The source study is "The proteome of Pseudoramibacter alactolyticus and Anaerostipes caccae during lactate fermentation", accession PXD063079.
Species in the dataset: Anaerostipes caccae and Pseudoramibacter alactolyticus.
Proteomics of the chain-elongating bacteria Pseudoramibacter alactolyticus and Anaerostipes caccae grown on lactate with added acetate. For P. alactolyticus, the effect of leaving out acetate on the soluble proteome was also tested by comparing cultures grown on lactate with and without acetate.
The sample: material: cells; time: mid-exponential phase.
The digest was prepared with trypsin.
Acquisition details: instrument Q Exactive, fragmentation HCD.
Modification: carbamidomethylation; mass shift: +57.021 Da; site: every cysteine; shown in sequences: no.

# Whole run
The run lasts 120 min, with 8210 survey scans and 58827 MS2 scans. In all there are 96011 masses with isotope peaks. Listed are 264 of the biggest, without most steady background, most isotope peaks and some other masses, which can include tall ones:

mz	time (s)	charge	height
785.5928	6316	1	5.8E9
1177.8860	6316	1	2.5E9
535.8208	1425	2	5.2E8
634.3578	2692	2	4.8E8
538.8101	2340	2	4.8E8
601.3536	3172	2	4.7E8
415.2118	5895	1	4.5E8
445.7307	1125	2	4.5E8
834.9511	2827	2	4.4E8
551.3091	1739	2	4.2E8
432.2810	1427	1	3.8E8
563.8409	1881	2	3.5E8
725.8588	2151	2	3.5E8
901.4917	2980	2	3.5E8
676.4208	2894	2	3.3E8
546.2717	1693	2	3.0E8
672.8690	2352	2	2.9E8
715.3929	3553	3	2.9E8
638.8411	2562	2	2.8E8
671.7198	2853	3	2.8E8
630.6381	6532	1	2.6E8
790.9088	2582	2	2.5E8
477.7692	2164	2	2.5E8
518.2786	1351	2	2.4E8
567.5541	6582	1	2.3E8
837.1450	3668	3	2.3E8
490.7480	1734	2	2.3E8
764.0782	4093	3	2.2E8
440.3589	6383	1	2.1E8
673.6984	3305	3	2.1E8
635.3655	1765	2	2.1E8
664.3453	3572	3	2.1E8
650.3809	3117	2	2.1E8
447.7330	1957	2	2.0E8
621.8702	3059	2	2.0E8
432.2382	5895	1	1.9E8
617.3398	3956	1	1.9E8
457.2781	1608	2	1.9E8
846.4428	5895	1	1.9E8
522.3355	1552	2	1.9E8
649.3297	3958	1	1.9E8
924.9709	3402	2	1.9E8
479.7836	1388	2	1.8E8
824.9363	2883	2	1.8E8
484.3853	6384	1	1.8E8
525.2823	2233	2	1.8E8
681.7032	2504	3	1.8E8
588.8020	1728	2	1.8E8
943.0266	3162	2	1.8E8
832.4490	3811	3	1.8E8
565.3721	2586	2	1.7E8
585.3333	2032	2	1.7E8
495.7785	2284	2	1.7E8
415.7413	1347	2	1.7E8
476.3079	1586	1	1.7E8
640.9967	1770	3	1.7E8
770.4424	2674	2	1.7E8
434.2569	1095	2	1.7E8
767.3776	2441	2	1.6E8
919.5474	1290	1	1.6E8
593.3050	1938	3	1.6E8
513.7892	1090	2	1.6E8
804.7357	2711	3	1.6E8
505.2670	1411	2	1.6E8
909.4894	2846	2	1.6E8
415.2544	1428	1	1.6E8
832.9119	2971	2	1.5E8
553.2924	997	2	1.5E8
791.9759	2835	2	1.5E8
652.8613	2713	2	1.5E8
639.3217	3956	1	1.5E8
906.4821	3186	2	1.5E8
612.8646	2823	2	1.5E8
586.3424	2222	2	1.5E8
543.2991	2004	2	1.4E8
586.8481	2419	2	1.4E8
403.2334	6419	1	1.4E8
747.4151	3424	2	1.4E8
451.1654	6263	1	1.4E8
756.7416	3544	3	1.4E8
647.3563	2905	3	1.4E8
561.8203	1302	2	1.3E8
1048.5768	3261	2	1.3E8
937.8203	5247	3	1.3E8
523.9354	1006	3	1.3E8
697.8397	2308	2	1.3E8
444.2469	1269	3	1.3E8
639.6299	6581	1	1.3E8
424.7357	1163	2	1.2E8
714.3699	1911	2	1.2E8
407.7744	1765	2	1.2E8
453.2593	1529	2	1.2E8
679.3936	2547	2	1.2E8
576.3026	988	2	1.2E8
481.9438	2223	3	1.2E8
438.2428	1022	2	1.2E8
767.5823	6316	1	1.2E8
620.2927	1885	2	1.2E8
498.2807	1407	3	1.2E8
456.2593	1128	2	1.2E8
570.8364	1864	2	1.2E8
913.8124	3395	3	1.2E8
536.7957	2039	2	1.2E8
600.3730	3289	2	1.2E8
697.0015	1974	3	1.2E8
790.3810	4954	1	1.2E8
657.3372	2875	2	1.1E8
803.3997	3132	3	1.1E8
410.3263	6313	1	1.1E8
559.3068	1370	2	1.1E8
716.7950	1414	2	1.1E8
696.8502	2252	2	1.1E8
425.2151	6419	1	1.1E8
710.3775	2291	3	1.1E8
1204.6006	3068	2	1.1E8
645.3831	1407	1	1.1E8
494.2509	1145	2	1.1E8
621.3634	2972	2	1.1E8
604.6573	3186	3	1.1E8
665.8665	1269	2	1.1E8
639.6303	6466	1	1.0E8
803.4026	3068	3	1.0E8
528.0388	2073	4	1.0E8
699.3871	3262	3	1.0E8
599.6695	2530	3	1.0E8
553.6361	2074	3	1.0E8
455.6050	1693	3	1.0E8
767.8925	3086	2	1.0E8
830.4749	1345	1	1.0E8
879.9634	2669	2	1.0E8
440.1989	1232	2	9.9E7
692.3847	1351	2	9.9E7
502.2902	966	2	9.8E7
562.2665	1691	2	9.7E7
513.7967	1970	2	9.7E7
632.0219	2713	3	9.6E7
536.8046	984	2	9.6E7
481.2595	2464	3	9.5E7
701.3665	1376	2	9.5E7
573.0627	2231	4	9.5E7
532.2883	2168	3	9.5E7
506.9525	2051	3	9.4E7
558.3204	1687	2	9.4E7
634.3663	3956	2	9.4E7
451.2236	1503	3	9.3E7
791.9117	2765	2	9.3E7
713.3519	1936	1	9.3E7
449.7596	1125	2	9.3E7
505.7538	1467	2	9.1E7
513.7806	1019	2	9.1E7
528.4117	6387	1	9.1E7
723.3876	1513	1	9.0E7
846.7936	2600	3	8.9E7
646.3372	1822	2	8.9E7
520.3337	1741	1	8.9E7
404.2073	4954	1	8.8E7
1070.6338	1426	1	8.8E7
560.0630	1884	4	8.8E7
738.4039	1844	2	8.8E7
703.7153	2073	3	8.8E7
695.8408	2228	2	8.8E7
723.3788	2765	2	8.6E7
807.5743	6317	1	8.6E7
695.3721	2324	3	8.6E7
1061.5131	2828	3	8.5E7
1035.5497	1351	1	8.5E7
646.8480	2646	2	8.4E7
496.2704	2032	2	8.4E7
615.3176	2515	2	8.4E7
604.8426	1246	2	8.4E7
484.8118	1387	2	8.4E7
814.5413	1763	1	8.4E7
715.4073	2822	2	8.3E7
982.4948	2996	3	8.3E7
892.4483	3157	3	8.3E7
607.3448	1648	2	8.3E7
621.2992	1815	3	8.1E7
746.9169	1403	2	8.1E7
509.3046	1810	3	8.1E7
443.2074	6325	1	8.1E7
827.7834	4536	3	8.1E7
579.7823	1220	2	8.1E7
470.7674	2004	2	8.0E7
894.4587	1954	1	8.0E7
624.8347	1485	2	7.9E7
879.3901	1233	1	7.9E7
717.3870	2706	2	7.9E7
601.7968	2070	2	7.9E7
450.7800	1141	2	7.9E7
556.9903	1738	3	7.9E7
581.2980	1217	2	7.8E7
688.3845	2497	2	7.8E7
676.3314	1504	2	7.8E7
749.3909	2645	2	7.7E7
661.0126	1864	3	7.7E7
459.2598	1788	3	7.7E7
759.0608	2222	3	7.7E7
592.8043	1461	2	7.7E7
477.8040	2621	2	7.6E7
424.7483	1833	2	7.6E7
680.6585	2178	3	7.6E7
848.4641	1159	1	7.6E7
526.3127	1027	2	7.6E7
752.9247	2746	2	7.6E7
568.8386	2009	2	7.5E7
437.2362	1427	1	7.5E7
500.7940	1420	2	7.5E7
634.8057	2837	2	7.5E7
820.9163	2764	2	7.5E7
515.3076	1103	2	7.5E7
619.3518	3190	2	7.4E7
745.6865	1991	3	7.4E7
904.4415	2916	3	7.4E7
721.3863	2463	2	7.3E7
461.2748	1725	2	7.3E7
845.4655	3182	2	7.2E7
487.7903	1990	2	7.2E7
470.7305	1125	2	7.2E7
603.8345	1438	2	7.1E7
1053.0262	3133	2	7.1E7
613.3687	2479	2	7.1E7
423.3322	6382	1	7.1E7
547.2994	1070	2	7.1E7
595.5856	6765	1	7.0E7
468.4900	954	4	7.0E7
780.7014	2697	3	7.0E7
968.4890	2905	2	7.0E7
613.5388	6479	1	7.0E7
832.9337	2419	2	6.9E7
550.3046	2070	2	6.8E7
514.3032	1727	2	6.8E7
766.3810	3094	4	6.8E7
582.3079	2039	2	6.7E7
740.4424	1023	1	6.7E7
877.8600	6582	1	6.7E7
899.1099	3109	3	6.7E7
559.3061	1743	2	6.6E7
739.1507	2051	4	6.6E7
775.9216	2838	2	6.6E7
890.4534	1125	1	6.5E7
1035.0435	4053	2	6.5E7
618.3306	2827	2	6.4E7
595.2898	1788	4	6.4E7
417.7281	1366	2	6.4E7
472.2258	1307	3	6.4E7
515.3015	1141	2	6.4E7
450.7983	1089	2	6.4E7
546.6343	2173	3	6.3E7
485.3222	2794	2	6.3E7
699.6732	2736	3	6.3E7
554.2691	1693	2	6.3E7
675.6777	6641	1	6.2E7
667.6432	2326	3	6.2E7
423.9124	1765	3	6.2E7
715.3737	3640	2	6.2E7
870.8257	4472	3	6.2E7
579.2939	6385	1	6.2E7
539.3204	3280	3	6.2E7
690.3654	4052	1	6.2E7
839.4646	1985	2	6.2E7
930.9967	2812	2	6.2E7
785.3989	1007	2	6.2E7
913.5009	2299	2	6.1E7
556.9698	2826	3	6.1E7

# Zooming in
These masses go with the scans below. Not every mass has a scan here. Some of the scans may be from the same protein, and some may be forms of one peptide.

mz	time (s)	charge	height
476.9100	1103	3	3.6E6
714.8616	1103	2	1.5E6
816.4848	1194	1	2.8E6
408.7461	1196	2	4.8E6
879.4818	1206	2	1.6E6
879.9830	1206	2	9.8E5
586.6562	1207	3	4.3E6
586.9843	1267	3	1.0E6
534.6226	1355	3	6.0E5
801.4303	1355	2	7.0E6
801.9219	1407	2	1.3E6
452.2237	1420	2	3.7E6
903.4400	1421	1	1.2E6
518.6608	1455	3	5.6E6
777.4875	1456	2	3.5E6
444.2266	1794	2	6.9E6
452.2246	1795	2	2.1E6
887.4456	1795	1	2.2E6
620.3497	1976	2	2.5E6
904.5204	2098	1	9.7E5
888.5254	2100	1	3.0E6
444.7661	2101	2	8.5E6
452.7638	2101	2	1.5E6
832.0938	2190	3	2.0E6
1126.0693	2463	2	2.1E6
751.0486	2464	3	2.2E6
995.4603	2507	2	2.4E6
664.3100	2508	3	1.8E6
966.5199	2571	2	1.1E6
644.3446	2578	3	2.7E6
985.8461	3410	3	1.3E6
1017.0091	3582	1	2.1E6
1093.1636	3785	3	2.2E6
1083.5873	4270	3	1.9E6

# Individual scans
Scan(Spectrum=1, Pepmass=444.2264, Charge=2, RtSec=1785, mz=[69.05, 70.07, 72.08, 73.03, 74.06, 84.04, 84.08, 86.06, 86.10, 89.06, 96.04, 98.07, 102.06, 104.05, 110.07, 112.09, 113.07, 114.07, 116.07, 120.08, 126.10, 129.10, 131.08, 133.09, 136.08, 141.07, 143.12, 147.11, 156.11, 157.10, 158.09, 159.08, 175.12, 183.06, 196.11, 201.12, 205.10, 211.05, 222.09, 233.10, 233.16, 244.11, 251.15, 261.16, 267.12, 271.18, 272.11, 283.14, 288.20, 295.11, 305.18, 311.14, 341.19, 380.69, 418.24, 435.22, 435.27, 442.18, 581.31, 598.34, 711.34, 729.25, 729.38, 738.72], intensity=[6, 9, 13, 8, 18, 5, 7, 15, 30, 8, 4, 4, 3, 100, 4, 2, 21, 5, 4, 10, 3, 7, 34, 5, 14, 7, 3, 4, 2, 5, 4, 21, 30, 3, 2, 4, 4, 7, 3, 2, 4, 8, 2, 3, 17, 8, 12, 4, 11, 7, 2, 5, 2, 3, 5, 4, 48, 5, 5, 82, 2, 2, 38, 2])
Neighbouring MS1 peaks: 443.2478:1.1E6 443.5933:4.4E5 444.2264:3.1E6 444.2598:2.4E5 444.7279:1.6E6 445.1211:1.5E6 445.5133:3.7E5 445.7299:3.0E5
Assignments:
175.12 → y1 +R
288.20 → y2 +I
435.27 → y3 +F
598.34 → y4 +Y
729.38 → y5 +M
159.08 → b2 +GT
158.09 → y1-NH3
271.18 → y2-NH3
418.24 → y3-NH3
581.31 → y4-NH3
141.07 → b2-H2O
272.11 → b3-H2O
131.08 → a2
435.22 → p-H2O 2+
205.10 → TM-CO internal
233.10 → TM internal
233.16 → FI-CO internal
261.16 → FI internal
267.12 → MY-CO internal
283.14 → YF-CO internal
295.11 → MY internal
311.14 → YF internal
442.18 → MYF internal
74.06 → T immonium
86.10 → L/I immonium
104.05 → M immonium
112.09 → R-NH3 immonium
120.08 → F immonium
136.08 → Y immonium
Rank 1: GTMYFIR
Estimated confidence: very strong

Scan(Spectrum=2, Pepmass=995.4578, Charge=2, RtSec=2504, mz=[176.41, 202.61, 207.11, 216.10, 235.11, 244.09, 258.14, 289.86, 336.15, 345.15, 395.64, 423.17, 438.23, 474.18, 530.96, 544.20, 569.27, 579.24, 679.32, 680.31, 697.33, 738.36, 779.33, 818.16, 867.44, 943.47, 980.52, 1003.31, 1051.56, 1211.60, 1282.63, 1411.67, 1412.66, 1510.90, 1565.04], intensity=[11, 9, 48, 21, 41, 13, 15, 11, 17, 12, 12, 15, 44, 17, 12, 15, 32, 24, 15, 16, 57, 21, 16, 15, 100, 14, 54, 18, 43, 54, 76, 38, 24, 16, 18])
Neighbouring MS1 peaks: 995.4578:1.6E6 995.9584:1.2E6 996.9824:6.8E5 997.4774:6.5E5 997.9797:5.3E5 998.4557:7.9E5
Assignments:
438.23 → y3 +YQK
569.27 → y4 +M
697.33 → y5 +Q
867.44 → y7 +GI
980.52 → y8 +L
1051.56 → y9 +A
1211.60 → y10 +C
1282.63 → y11 +A
1411.67 → y12 +E
235.11 → b2 +SF
336.15 → b3 +T
579.24 → b5 +NE
779.33 → b7 +EA
258.14 → y2-NH3
680.31 → y5-NH3
207.11 → a2
216.10 → TN internal
244.09 → NE internal
423.17 → QMY internal
474.18 → TNEE internal
Rank 1: SFTNEEACALGIQMYQK
Estimated confidence: very strong

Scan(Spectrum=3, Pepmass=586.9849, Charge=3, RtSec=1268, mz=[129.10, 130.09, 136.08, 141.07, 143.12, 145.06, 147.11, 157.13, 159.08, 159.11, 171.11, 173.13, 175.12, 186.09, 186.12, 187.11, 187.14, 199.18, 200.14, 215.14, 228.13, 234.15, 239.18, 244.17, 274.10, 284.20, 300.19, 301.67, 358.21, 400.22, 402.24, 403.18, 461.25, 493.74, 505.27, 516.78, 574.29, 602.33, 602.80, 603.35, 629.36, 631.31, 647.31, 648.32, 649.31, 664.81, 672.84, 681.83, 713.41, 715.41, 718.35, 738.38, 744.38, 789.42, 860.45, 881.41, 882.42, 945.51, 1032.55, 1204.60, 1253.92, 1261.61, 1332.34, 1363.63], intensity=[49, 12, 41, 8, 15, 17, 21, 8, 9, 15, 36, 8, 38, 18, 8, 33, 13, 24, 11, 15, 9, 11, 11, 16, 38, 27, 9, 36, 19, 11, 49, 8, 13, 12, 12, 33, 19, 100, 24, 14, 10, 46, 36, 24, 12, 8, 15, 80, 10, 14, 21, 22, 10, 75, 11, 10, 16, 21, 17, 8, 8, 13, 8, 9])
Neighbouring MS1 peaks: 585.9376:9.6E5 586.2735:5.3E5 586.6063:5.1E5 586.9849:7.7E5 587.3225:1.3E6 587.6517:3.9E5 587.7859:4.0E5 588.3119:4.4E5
Assignments:
175.12 → y1 +R
603.35 → y5
789.42 → y7 +GE
945.51 → y9 +GV
1032.55 → y10 +S
516.78 → y10 2+
574.29 → y11 2+ +N(deam)
1204.60 → y12 +G
602.80 → y12 2+
1261.61 → y13 +G
631.31 → y13 2+
681.83 → y14 2+ +T
738.38 → y15 2+ +I
171.11 → b2 +VA
284.20 → b3 +I
672.84 → y14-H2O 2+
143.12 → a2
Rank 1: VAIITGGN(deam)SGVGEQTAKR
Estimated confidence: very strong

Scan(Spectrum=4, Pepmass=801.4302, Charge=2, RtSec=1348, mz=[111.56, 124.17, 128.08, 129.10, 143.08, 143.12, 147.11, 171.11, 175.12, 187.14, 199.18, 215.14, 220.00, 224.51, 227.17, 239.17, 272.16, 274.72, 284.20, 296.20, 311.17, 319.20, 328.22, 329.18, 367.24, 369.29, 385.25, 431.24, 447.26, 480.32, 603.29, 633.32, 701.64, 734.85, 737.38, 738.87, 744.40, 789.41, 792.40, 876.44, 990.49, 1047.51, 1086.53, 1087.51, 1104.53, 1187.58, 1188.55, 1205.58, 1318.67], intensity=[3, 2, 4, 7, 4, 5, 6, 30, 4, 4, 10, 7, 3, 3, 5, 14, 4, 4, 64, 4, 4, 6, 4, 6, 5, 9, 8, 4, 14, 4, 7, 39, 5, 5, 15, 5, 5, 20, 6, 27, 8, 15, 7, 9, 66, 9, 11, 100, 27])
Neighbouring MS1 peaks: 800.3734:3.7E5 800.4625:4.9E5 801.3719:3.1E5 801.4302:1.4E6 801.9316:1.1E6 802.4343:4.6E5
Compared with scan 3, this peptide measures about 157.09 Da lighter. Shared peaks include scan 3's b2 and b3. Shifted by that mass, divided by the ion's charge: scan 3's y12 to 1047.51 (y11 here), y13 to 1104.53 (y12 here), y14 2+ to 603.29 (y13 2+ here).
Assignments:
147.11 → y1 +K
319.20 → y3 +TA
447.26 → y4 +Q
633.32 → y6 +GE
789.41 → y8 +GV
876.44 → y9 +S
990.49 → y10 +N
1047.51 → y11 +G
1104.53 → y12 +G
1205.58 → y13 +T
603.29 → y13 2+
1318.67 → y14 +I
171.11 → b2 +VA
284.20 → b3 +I
129.10 → y1-H2O
1086.53 → y12-H2O
1087.51 → y12-NH3
1188.55 → y13-NH3
480.32 → b5-H2O
143.12 → a2
187.14 → IT-CO internal
199.18 → II-CO internal
215.14 → IT internal
227.17 → II internal
272.16 → ITG internal
328.22 → IIT internal
329.18 → ITGG internal
385.25 → IITG internal
Rank 1: VAIITGGNSGVGEQTAK
Estimated confidence: very strong

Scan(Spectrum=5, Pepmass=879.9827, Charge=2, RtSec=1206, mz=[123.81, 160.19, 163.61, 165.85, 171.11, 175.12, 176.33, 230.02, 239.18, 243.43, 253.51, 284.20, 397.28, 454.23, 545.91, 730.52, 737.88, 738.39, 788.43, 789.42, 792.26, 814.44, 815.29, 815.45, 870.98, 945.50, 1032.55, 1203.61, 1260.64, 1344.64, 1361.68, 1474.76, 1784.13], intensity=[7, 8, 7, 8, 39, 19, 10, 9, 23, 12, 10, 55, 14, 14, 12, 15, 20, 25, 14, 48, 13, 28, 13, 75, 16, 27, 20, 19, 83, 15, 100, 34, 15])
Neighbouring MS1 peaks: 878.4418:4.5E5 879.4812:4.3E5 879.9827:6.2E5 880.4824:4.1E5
Assignments:
175.12 → y1 +R
789.42 → y7
945.50 → y9 +GV
1032.55 → y10 +S
1203.61 → y12 +GN
1260.64 → y13 +G
1361.68 → y14 +T
1474.76 → y15 +I
737.88 → y15 2+
171.11 → b2 +VA
284.20 → b3 +I
397.28 → b4 +I
1344.64 → y14-NH3
870.98 → p-NH3 2+
Rank 1: VAIITGGNSGVGEQTAKR isolated at M+1
Estimated confidence: very strong

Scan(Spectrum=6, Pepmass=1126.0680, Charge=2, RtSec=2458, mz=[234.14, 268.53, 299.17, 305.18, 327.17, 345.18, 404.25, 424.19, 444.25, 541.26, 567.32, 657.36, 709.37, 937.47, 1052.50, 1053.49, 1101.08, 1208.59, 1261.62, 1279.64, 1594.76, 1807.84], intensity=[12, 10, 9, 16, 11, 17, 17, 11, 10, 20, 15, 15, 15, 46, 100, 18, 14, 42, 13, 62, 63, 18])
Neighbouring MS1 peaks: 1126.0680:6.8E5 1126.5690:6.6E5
Assignments:
234.14 → y2 +SK
305.18 → y3 +A
404.25 → y4 +V
567.32 → y5 +Y
937.47 → y11
1052.50 → y12 +N(deam)
1208.59 → y14 +GV
1279.64 → y15 +A
1594.76 → y18 +DSI
345.18 → b4
444.25 → b5 +V
657.36 → b7 +NV
1261.62 → y15-H2O
327.17 → b4-H2O
541.26 → b6-NH3
Rank 1: SGSIVNVDSIAGVN(deam)GGGGAAYVASK
Estimated confidence: strong

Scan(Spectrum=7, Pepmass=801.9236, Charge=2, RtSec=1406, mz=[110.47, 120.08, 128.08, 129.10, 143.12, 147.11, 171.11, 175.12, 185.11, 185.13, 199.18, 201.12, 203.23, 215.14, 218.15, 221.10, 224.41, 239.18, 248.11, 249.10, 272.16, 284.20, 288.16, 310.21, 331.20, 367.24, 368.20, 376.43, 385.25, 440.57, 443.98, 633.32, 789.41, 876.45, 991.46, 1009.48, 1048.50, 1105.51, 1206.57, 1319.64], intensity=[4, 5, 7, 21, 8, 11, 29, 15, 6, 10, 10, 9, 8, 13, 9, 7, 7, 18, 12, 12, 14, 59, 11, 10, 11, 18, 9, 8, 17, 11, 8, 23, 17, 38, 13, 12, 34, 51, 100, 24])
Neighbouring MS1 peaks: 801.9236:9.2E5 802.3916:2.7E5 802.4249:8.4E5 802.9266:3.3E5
Against scan 4, this peptide measures about 0.99 Da heavier. Recurring here: scan 4's b2, b3, y1, y6, y8 and y9. Shifted by that mass: that scan's y10 to 991.46, y11 to 1048.50, y12 to 1105.51, y13 to 1206.57, y14 to 1319.64.
Assignments:
147.11 → y1 +K
218.15 → y2 +A
633.32 → y6
789.41 → y8 +GV
876.45 → y9 +S
991.46 → y10 +N(deam)
1048.50 → y11 +G
1105.51 → y12 +G
1206.57 → y13 +T
1319.64 → y14 +I
171.11 → b2 +VA
284.20 → b3 +I
129.10 → y1-H2O
201.12 → y2-NH3
143.12 → a2
185.13 → AI internal
215.14 → IT internal
272.16 → ITG internal
385.25 → IITG internal
Rank 1: VAIITGGN(deam)SGVGEQTAK
Estimated confidence: very strong

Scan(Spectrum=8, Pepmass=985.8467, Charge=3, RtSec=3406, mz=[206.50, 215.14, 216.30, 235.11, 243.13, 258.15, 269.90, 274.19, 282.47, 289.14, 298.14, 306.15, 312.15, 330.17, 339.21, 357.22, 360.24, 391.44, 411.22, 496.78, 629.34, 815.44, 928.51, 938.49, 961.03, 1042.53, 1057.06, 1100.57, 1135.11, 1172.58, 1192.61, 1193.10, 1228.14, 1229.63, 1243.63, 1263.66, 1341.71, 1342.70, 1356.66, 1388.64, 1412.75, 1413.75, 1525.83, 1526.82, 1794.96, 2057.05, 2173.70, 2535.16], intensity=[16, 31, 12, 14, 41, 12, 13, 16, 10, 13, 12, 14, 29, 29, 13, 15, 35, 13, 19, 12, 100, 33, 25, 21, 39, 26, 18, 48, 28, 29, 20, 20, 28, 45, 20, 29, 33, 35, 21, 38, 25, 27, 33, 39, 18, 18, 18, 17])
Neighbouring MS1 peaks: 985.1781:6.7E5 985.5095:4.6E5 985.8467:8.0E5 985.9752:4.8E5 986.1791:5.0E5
Assignments:
360.24 → y3 +GKR
629.34 → y6 +PGD
815.44 → y8 +SV
928.51 → y9 +I
1100.57 → y11 +GD
1229.63 → y12 +Q(deam)
1342.70 → y13 +L
1413.75 → y14 +A
1526.82 → y15 +L
1135.11 → y23 2+
1192.61 → y24 2+ +D
1228.14 → y25 2+ +A
1263.66 → y26 2+ +A
243.13 → b2 +LE
330.17 → b3 +S
312.15 → b3-H2O
411.22 → b4-H2O
215.14 → a2
258.15 → SVA internal
Rank 1: LESVAADIEADGGTVLALQ(deam)GDISVPGDGKR isolated at M+1
Estimated confidence: weak
Other possibilities: LESVAADIEADGGTVLALQGDISVPGDGKR isolated at M+2 (very weak)

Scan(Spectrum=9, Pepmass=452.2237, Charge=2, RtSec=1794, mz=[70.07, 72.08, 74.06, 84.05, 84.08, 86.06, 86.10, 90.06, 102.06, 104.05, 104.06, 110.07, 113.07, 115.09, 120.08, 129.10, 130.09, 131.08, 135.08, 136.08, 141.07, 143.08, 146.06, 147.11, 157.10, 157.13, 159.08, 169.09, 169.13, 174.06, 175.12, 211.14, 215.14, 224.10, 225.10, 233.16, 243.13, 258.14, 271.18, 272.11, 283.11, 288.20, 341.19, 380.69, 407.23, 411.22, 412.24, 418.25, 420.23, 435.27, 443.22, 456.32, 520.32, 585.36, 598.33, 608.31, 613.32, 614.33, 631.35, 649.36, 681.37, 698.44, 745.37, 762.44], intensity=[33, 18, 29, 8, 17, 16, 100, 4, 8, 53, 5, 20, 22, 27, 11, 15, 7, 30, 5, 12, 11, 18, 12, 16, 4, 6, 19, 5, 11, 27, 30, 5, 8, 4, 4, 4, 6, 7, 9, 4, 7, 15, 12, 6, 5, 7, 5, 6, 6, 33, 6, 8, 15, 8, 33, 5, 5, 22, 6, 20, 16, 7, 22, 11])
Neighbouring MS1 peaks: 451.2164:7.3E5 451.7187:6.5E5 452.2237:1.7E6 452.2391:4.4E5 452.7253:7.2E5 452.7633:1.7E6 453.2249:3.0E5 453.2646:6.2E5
Compared with scan 1, the neutral mass is about 15.99 Da heavier. The peaks in common include scan 1's b2, y1, y2, y3 and y4. Shifted by that mass: that scan's y5 to 745.37.
Assignments:
175.12 → y1 +R
288.20 → y2 +I
435.27 → y3 +F
598.33 → y4 +Y
745.37 → y5 +M(ox)
159.08 → b2 +GT
271.18 → y2-NH3
418.25 → y3-NH3
681.37 → y5-CH4SO
141.07 → b2-H2O
131.08 → a2
420.23 → p-CH4SO 2+
443.22 → p-H2O 2+
74.06 → T immonium
86.10 → L/I immonium
104.05 → M immonium
120.08 → F immonium
136.08 → Y immonium
Rank 1: GTM(ox)YFIR
Estimated confidence: very strong

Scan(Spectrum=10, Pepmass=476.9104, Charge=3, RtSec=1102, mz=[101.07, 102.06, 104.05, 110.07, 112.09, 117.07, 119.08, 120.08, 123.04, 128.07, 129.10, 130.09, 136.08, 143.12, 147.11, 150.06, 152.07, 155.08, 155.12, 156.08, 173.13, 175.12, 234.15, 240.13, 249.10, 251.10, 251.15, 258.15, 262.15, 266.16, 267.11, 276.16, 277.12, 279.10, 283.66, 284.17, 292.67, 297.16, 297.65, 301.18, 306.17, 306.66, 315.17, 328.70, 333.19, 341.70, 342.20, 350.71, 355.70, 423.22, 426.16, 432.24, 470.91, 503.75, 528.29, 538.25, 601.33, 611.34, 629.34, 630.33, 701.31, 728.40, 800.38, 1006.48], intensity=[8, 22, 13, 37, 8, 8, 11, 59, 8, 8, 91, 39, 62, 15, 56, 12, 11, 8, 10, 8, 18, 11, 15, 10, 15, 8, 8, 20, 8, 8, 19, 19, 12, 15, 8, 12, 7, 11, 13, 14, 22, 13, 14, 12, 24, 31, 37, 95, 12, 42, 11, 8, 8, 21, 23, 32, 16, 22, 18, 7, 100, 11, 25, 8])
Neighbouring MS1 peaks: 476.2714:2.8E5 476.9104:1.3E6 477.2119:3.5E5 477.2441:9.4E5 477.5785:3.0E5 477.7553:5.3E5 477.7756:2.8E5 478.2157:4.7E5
Assignments:
147.11 → y1 +K
276.16 → y2 +E
423.22 → y3 +F
538.25 → y4 +D
701.31 → y5 +Y
800.38 → y6 +V
528.29 → b4
629.34 → b5 +T
315.17 → b5 2+
728.40 → b6 +V
503.75 → b8 2+ +YD
129.10 → y1-H2O
130.09 → y1-NH3
258.15 → y2-H2O
306.17 → b5-H2O 2+
306.66 → b5-NH3 2+
355.70 → b6-H2O 2+
470.91 → p-H2O 3+
251.10 → YD-CO internal
277.12 → FE internal
279.10 → YD internal
426.16 → YDF internal
102.06 → E immonium
112.09 → R-NH3 immonium
120.08 → F immonium
136.08 → Y immonium
Rank 1: RKENTVYDFEK
Estimated confidence: very strong

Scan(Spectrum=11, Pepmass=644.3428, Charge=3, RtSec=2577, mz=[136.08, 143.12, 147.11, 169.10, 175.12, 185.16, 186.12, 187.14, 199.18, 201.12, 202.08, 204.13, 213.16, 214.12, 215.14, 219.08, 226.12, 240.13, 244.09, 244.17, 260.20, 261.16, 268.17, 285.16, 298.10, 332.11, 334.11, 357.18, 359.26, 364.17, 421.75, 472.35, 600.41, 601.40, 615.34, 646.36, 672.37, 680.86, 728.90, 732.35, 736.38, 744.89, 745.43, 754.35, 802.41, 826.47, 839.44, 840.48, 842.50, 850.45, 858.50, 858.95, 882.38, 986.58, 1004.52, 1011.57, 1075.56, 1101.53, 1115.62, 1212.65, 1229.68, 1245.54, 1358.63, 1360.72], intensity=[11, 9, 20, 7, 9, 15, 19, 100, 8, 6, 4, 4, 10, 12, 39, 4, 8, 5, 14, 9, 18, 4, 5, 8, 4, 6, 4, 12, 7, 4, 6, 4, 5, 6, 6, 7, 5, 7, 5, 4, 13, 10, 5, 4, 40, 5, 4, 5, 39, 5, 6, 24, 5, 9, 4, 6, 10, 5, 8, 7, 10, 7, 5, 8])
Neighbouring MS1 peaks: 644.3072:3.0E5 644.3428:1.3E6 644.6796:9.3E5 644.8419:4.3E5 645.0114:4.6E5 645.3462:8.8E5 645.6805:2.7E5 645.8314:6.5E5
Assignments:
147.11 → y1 +K
260.20 → y2 +L
359.26 → y3 +V
472.35 → y4 +L
601.40 → y5 +E
986.58 → y8 +EQK
1229.68 → y10 +NE
615.34 → y10 2+
1360.72 → y11 +M
680.86 → y11 2+
744.89 → y12 2+ +Q
802.41 → y13 2+ +D
858.95 → y14 2+ +I
215.14 → b2 +TL
1212.65 → y10-NH3
736.38 → y12-NH3 2+
187.14 → a2
185.16 → LV-CO internal
213.16 → LV internal
244.09 → DQ internal
357.18 → IDQ internal
Rank 1: TLIDQMNEEQKELVLK
Estimated confidence: very strong

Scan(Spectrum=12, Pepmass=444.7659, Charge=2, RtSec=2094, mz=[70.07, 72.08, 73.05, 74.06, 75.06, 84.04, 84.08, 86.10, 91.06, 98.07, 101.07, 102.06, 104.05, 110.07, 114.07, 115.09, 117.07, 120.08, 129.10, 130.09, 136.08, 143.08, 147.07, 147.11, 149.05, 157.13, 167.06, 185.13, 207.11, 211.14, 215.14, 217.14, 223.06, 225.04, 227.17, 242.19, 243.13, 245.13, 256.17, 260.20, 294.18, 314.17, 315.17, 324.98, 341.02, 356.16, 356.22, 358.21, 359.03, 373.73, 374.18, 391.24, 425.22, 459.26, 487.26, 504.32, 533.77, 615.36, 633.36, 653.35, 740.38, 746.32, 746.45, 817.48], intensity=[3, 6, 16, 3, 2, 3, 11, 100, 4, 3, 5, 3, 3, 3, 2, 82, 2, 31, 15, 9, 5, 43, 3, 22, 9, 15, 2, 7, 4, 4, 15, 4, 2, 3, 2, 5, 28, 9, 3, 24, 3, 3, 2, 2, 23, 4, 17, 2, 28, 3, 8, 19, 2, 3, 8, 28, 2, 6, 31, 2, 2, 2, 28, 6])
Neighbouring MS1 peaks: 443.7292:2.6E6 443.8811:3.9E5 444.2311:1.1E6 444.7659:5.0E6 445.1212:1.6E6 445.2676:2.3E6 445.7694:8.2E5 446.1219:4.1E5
Assignments:
147.11 → y1 +K
260.20 → y2 +L
391.24 → y3 +M
504.32 → y4 +I
633.36 → y5 +E
746.45 → y6 +L
373.73 → y6 2+
817.48 → y7 +A
143.08 → b2 +AA
256.17 → b3 +L
129.10 → y1-H2O
130.09 → y1-NH3
242.19 → y2-H2O
615.36 → y5-H2O
115.09 → a2
157.13 → AL-CO internal
185.13 → AL internal
215.14 → LE-CO internal
217.14 → IM-CO internal
243.13 → LE internal
245.13 → IM internal
314.17 → ALE internal
356.16 → EIM-H2O internal
356.22 → LEI internal
358.21 → IML internal
374.18 → EIM internal
487.26 → LEIM internal
84.04 → E-H2O immonium
84.08 → K-NH3 immonium
86.10 → L/I immonium
102.06 → E immonium
104.05 → M immonium
Rank 1: AALEIMLK
Estimated confidence: very strong

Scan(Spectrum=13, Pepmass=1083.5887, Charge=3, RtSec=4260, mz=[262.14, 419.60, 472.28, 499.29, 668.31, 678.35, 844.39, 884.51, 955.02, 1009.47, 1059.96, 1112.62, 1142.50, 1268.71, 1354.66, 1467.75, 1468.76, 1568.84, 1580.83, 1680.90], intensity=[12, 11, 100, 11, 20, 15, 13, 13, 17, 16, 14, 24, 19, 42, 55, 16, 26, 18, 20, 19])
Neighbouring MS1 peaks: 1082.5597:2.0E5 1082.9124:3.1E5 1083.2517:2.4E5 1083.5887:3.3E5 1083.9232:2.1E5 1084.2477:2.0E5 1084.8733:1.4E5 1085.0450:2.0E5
Assignments:
262.14 → y2 +DK
472.28 → y4 +PI
884.51 → y8
1112.62 → y10 +LD
1268.71 → y12 +GV
1354.66 → b13
1467.75 → b14 +I
1580.83 → b15 +L
1468.76 → b14 isotope
Rank 1: IVEAAAEHFGTLDILVNNAGVLDEGLLPIDK isolated at M+2
Estimated confidence: moderate
Other possibilities: IVEAAAEHFGTLDILVN(deam)NAGVLDEGLLPIDK isolated at M+1 (very weak)

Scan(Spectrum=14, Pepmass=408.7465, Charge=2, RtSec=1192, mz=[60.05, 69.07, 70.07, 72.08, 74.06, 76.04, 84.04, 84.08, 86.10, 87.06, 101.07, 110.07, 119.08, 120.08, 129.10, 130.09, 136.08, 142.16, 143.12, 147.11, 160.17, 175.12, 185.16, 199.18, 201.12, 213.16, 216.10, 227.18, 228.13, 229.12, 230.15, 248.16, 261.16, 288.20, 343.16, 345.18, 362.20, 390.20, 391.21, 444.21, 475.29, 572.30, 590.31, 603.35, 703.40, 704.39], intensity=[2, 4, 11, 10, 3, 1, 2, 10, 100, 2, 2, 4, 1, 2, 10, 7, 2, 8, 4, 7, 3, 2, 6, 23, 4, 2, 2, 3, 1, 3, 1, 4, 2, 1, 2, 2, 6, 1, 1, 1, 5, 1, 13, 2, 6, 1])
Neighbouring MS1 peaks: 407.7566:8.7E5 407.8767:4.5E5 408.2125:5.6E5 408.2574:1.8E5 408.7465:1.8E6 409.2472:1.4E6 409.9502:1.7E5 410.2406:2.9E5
Assignments:
147.11 → y1 +K
248.16 → y2 +T
362.20 → y3 +N
475.29 → y4 +I
590.31 → y5 +D
703.40 → y6 +I
227.18 → b2 +II
129.10 → y1-H2O
130.09 → y1-NH3
230.15 → y2-H2O
345.18 → y3-NH3
572.30 → y5-H2O
199.18 → a2
201.12 → ID-CO internal
216.10 → NT internal
228.13 → IN internal
229.12 → ID internal
343.16 → DIN internal
444.21 → DINT internal
74.06 → T immonium
84.08 → K-NH3 immonium
86.10 → L/I immonium
87.06 → N immonium
Rank 1: IIDINTK
Estimated confidence: very strong

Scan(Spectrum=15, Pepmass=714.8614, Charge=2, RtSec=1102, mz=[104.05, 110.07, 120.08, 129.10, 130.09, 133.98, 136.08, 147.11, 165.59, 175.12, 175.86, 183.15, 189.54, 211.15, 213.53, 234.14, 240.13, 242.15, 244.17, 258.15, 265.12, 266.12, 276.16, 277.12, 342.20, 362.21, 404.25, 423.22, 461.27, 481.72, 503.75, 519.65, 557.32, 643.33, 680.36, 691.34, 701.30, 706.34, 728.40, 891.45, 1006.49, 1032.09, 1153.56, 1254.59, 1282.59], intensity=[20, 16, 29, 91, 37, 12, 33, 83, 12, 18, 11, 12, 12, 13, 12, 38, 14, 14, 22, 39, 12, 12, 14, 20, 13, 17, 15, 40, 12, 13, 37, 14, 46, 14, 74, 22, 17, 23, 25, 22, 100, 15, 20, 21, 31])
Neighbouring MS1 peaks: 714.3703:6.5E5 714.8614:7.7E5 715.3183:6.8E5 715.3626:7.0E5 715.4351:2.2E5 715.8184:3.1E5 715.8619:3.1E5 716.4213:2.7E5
The same neutral mass as scan 10, in a different charge state and at about the same time. Recurring here: that scan's b6, b8 2+, y1, y2, y3 and y5.
Assignments:
147.11 → y1 +K
276.16 → y2 +E
423.22 → y3 +F
701.30 → y5 +YD
728.40 → b6
891.45 → b7 +Y
1006.49 → b8 +D
503.75 → b8 2+
1153.56 → b9 +F
1282.59 → b10 +E
129.10 → y1-H2O
130.09 → y1-NH3
258.15 → y2-H2O
1254.59 → y10-H2O
706.34 → p-NH3 2+
277.12 → FE internal
120.08 → F immonium
136.08 → Y immonium
Rank 1: RKENTVYDFEK
Estimated confidence: very strong

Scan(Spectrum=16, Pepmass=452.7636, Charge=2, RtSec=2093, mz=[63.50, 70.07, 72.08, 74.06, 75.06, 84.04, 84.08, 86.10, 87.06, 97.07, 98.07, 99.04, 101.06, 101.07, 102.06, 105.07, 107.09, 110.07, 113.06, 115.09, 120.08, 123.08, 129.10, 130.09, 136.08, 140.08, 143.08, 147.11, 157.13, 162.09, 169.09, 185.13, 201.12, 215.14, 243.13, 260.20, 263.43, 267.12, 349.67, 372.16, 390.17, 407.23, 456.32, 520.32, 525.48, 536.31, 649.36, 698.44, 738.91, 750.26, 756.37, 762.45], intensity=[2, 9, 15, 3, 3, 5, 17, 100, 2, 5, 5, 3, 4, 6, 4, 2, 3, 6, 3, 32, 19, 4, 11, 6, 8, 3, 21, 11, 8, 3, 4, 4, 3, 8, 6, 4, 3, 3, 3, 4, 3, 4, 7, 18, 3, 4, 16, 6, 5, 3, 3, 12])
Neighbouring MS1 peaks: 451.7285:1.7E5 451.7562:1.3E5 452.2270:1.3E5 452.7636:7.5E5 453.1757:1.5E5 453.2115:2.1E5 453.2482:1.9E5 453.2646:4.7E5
Relative to scan 12, the neutral mass is about 16.00 Da heavier. Recurring here: that scan's b2, y1 and y2. Moved by the same mass: scan 12's y3 to 407.23, y4 to 520.32, y5 to 649.36, y6 to 762.45.
Assignments:
147.11 → y1 +K
260.20 → y2 +L
407.23 → y3 +M(ox)
520.32 → y4 +I
649.36 → y5 +E
762.45 → y6 +L
143.08 → b2 +AA
129.10 → y1-H2O
130.09 → y1-NH3
456.32 → y4-CH4SO
698.44 → y6-CH4SO
115.09 → a2
157.13 → AL-CO internal
185.13 → AL internal
215.14 → LE-CO internal
243.13 → LE internal
372.16 → EIM(ox)-H2O internal
390.17 → EIM(ox) internal
84.04 → E-H2O immonium
84.08 → K-NH3 immonium
86.10 → L/I immonium
102.06 → E immonium
Rank 1: AALEIM(ox)LK
Estimated confidence: very strong

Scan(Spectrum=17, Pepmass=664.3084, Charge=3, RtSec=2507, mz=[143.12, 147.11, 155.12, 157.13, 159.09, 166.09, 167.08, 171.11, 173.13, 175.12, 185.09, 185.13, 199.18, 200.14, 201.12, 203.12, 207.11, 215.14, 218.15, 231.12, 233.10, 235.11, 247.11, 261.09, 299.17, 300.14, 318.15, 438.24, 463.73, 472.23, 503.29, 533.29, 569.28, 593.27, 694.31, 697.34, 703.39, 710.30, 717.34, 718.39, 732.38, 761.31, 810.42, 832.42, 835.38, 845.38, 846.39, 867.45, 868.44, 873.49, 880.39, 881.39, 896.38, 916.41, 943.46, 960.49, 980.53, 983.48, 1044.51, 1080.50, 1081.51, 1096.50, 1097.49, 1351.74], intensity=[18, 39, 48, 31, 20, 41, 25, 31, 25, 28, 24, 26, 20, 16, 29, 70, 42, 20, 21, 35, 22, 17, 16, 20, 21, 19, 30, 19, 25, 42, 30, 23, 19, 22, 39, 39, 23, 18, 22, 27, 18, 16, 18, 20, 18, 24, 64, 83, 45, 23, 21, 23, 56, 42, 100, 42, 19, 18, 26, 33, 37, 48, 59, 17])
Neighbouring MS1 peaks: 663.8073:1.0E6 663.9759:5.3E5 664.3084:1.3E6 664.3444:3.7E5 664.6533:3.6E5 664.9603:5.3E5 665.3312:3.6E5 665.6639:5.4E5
Assignments:
147.11 → y1 +K
438.24 → y3 +YQ
569.28 → y4 +M
697.34 → y5 +Q
810.42 → y6 +I
867.45 → y7 +G
980.53 → y8 +L
235.11 → b2 +SF
318.15 → b3-H2O
761.31 → b7-H2O
207.11 → a2
Rank 1: SFTNEEACALGIQMYQK isolated at M+1
Estimated confidence: very strong

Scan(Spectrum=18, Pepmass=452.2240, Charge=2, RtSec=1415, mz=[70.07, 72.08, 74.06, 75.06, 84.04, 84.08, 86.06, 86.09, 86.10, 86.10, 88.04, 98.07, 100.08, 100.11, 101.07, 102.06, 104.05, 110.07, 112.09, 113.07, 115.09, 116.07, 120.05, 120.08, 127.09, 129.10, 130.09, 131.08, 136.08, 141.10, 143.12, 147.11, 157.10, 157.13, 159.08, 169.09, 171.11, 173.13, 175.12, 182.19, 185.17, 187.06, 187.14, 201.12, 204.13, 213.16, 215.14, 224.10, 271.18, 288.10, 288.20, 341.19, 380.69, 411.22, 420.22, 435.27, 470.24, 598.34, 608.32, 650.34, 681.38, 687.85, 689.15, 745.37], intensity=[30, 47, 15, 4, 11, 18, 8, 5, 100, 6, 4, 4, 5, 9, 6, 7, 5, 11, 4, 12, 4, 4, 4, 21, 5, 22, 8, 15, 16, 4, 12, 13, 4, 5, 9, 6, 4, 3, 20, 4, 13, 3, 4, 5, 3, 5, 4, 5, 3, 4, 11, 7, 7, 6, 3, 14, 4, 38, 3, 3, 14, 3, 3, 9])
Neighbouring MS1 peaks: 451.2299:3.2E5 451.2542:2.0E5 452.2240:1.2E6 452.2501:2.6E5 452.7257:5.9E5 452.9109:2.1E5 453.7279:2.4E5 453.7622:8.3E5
Same precursor as scan 9, but 6 min earlier. Shared peaks include scan 9's b2, y1, y2, y3, y4 and y5.
Assignments:
175.12 → y1 +R
288.20 → y2 +I
435.27 → y3 +F
598.34 → y4 +Y
745.37 → y5 +M(ox)
159.08 → b2 +GT
271.18 → y2-NH3
681.38 → y5-CH4SO
288.10 → b3-H2O
131.08 → a2
74.06 → T immonium
86.10 → L/I immonium
104.05 → M immonium
112.09 → R-NH3 immonium
120.08 → F immonium
136.08 → Y immonium
Rank 1: GTM(ox)YFIR
Estimated confidence: very strong

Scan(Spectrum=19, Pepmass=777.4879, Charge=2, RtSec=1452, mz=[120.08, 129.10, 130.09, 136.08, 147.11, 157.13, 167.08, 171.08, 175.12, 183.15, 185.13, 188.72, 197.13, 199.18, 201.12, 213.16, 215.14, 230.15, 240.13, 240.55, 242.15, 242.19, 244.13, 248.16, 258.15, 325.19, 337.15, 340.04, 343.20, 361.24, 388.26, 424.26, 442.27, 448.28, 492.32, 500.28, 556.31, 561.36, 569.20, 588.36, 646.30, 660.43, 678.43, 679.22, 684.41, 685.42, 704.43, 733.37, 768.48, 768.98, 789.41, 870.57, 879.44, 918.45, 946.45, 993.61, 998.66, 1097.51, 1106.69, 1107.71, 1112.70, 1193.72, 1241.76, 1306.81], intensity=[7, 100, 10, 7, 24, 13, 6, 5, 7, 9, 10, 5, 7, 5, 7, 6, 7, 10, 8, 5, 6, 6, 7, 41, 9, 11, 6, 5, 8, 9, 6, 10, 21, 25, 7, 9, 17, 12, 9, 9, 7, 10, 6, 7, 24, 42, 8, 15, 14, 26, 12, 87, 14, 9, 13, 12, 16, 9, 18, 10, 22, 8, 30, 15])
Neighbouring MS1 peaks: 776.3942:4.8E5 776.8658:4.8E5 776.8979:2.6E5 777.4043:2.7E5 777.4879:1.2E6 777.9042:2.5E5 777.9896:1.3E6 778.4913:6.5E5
Assignments:
147.11 → y1 +K
248.16 → y2 +T
361.24 → y3 +I
448.28 → y4 +S
561.36 → y5 +I
660.43 → y6 +V
870.57 → y8 +PI
998.66 → y9 +K
1112.70 → y10 +N
1241.76 → y11 +E
685.42 → y12 2+ +K
185.13 → b2 +AL
442.27 → b4 +KE
556.31 → b5 +N
684.41 → b6 +K
993.61 → b9 +PIV
1106.69 → b10 +I
1193.72 → b11 +S
1306.81 → b12 +I
704.43 → b13 2+ +T
129.10 → y1-H2O
130.09 → y1-NH3
230.15 → y2-H2O
424.26 → b4-H2O
588.36 → b11-H2O 2+
157.13 → a2
768.48 → p-H2O 2+
768.98 → p-NH3 2+
197.13 → IT-H2O internal
201.12 → IS internal
213.16 → IV internal
215.14 → IT internal
240.13 → KE-H2O internal
242.19 → LK internal
258.15 → KE internal
500.28 → KENK internal
Rank 1: ALKENKPIVISITK
Estimated confidence: very strong

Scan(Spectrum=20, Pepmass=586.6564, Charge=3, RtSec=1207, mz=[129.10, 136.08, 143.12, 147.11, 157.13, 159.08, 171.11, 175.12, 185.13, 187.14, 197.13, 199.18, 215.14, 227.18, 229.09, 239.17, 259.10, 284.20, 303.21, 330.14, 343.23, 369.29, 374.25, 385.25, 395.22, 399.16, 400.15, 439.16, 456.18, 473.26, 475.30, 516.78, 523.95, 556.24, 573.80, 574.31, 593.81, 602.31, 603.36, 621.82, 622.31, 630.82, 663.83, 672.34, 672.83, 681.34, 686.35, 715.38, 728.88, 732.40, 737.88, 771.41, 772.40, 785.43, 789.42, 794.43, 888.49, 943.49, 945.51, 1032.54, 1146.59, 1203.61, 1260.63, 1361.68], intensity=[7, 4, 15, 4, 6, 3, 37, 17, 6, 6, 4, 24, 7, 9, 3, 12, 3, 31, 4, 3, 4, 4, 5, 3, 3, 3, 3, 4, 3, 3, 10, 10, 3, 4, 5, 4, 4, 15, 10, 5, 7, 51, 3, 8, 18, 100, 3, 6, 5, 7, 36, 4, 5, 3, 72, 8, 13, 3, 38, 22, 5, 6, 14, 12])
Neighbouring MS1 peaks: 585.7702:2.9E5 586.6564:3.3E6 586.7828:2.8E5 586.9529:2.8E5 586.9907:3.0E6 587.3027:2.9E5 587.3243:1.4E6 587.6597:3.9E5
Against scan 3, this peptide measures about 0.99 Da lighter. Shared peaks include scan 3's b2, b3, y1, y5, y7, y9, y10 and y10 2+. Moved by the same mass, divided by the ion's charge: scan 3's y11 2+ to 573.80, y12 to 1203.61, y12 2+ to 602.31, y13 to 1260.63, y13 2+ to 630.82.
Assignments:
175.12 → y1 +R
303.21 → y2 +K
374.25 → y3 +A
475.30 → y4 +T
603.36 → y5 +Q
732.40 → y6 +E
789.42 → y7 +G
395.22 → y7 2+
888.49 → y8 +V
945.51 → y9 +G
473.26 → y9 2+
1032.54 → y10 +S
516.78 → y10 2+
1146.59 → y11 +N
573.80 → y11 2+
1203.61 → y12 +G
602.31 → y12 2+
1260.63 → y13 +G
630.82 → y13 2+
1361.68 → y14 +T
681.34 → y14 2+
737.88 → y15 2+ +I
794.43 → y16 2+ +I
171.11 → b2 +VA
284.20 → b3 +I
715.38 → y6-NH3
771.41 → y7-H2O
772.40 → y7-NH3
621.82 → y13-H2O 2+
622.31 → y13-NH3 2+
672.34 → y14-H2O 2+
672.83 → y14-NH3 2+
728.88 → y15-H2O 2+
785.43 → y16-H2O 2+
143.12 → a2
157.13 → AI-CO internal
159.08 → TG internal
185.13 → AI internal
187.14 → IT-CO internal
197.13 → IT-H2O internal
199.18 → II-CO internal
215.14 → IT internal
227.18 → II internal
229.09 → GGN internal
259.10 → GNS internal
330.14 → TGGN internal
385.25 → IITG internal
Rank 1: VAIITGGNSGVGEQTAKR
Estimated confidence: very strong

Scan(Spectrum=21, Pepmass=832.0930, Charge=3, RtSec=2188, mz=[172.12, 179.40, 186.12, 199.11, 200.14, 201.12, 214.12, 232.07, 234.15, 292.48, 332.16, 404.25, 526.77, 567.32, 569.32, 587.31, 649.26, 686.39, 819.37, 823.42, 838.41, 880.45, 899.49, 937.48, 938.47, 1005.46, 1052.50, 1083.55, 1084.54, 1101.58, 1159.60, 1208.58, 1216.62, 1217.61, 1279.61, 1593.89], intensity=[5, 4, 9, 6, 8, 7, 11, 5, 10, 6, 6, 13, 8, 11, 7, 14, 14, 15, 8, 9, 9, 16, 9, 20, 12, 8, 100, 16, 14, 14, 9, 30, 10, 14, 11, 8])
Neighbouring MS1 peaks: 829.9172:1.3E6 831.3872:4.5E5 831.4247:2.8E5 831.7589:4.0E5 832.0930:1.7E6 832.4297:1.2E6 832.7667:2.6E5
Assignments:
234.15 → y2 +SK
404.25 → y4 +VA
567.32 → y5 +Y
823.42 → y9
880.45 → y10 +G
937.48 → y11 +G
1052.50 → y12 +N(deam)
1208.58 → y14 +GV
1279.61 → y15 +A
587.31 → b6
686.39 → b7 +V
899.49 → b9 +NV
838.41 → y19-H2O 2+
1083.55 → b11-H2O
1084.54 → b11-NH3
186.12 → VN-CO internal
201.12 → SI internal
214.12 → VN internal
Rank 1: NKSGSIVNVDSIAGVN(deam)GGGGAAYVASK isolated at M+1
Estimated confidence: strong

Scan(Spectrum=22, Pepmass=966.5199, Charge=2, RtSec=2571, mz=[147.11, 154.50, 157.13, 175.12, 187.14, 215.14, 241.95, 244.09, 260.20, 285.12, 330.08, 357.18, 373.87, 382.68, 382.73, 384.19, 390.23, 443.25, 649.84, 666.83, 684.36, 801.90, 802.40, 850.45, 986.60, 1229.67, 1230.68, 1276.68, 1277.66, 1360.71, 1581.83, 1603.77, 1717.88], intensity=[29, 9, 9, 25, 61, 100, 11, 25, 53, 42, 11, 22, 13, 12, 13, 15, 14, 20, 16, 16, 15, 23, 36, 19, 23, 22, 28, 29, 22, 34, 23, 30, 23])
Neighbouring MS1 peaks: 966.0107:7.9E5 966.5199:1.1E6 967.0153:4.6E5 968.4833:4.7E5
Assignments:
147.11 → y1 +K
260.20 → y2 +L
986.60 → y8
1229.67 → y10 +NE
1360.71 → y11 +M
1603.77 → y13 +DQ
802.40 → y13 2+
215.14 → b2 +TL
443.25 → b4 +ID
850.45 → y14-NH3 2+
187.14 → a2
244.09 → DQ internal
357.18 → IDQ internal
1230.68 → y10 isotope
Rank 1: TLIDQMNEEQKELVLK isolated at M+1
Estimated confidence: very strong

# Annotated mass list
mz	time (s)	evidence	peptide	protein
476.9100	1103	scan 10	RKENTVYDFEK	Heme-degrading domain-containing protein (B0MDH5)
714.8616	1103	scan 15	RKENTVYDFEK	Heme-degrading domain-containing protein (B0MDH5)
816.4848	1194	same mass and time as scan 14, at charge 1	IIDINTK	Oxidoreductase, short chain dehydrogenase/reductase family protein (B0MBV8)
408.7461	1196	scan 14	IIDINTK	Oxidoreductase, short chain dehydrogenase/reductase family protein (B0MBV8)
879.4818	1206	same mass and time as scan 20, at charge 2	VAIITGGNSGVGEQTAKR	Oxidoreductase, short chain dehydrogenase/reductase family protein (B0MBV8)
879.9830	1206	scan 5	VAIITGGNSGVGEQTAKR isolated at M+1	Oxidoreductase, short chain dehydrogenase/reductase family protein (B0MBV8)
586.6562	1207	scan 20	VAIITGGNSGVGEQTAKR	Oxidoreductase, short chain dehydrogenase/reductase family protein (B0MBV8)
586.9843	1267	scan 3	VAIITGGN(deam)SGVGEQTAKR	Oxidoreductase, short chain dehydrogenase/reductase family protein (B0MBV8)
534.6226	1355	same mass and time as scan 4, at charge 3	VAIITGGNSGVGEQTAK	Oxidoreductase, short chain dehydrogenase/reductase family protein (B0MBV8)
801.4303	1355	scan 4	VAIITGGNSGVGEQTAK	Oxidoreductase, short chain dehydrogenase/reductase family protein (B0MBV8)
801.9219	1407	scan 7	VAIITGGN(deam)SGVGEQTAK	Oxidoreductase, short chain dehydrogenase/reductase family protein (B0MBV8)
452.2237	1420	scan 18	GTM(ox)YFIR	Oxidoreductase, short chain dehydrogenase/reductase family protein (B0MBV8)
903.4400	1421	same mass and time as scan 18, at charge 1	GTM(ox)YFIR	Oxidoreductase, short chain dehydrogenase/reductase family protein (B0MBV8)
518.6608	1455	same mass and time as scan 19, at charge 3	ALKENKPIVISITK	Heme-degrading domain-containing protein (B0MDH5)
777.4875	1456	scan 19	ALKENKPIVISITK	Heme-degrading domain-containing protein (B0MDH5)
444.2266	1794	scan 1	GTMYFIR	Oxidoreductase, short chain dehydrogenase/reductase family protein (B0MBV8)
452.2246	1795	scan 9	GTM(ox)YFIR	Oxidoreductase, short chain dehydrogenase/reductase family protein (B0MBV8)
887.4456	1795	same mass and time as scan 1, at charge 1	GTMYFIR	Oxidoreductase, short chain dehydrogenase/reductase family protein (B0MBV8)
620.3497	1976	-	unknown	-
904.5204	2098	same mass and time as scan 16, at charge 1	AALEIM(ox)LK	Oxidoreductase, short chain dehydrogenase/reductase family protein (B0MBV8)
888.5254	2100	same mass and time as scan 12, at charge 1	AALEIMLK	Oxidoreductase, short chain dehydrogenase/reductase family protein (B0MBV8)
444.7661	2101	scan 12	AALEIMLK	Oxidoreductase, short chain dehydrogenase/reductase family protein (B0MBV8)
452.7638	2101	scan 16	AALEIM(ox)LK	Oxidoreductase, short chain dehydrogenase/reductase family protein (B0MBV8)
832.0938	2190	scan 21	NKSGSIVNVDSIAGVN(deam)GGGGAAYVASK isolated at M+1	Oxidoreductase, short chain dehydrogenase/reductase family protein (B0MBV8)
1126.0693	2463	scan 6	SGSIVNVDSIAGVN(deam)GGGGAAYVASK	Oxidoreductase, short chain dehydrogenase/reductase family protein (B0MBV8)
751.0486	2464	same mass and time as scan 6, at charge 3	SGSIVNVDSIAGVN(deam)GGGGAAYVASK	Oxidoreductase, short chain dehydrogenase/reductase family protein (B0MBV8)
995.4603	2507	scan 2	SFTNEEACALGIQMYQK	Heme-degrading domain-containing protein (B0MDH5)
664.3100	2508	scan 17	SFTNEEACALGIQMYQK isolated at M+1	Heme-degrading domain-containing protein (B0MDH5)
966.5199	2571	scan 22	TLIDQMNEEQKELVLK isolated at M+1	Heme-degrading domain-containing protein (B0MDH5)
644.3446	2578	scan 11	TLIDQMNEEQKELVLK	Heme-degrading domain-containing protein (B0MDH5)
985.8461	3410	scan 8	LESVAADIEADGGTVLALQ(deam)GDISVPGDGKR isolated at M+1 (uncertain)	Oxidoreductase, short chain dehydrogenase/reductase family protein (B0MBV8)
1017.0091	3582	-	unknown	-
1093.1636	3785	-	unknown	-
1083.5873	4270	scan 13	IVEAAAEHFGTLDILVNNAGVLDEGLLPIDK isolated at M+2 (uncertain)	Oxidoreductase, short chain dehydrogenase/reductase family protein (B0MBV8)

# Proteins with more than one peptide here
- Scans 1, 3, 4, 5, 6, 7, 8, 9, 12, 13, 14, 16, 18, 20 and 21: 9 peptides of Oxidoreductase, short chain dehydrogenase/reductase family protein (ANACAC_00898, B0MBV8, Anaerostipes caccae). These scans cover residues 30-47, 65-125 and 134-182 of its 276 residues.
- Scans 2, 10, 11, 15, 17, 19 and 22: 4 peptides of Heme-degrading domain-containing protein (ANACAC_01618, B0MDH5, Anaerostipes caccae). These scans cover residues 6-52 and 75-85 of its 154 residues.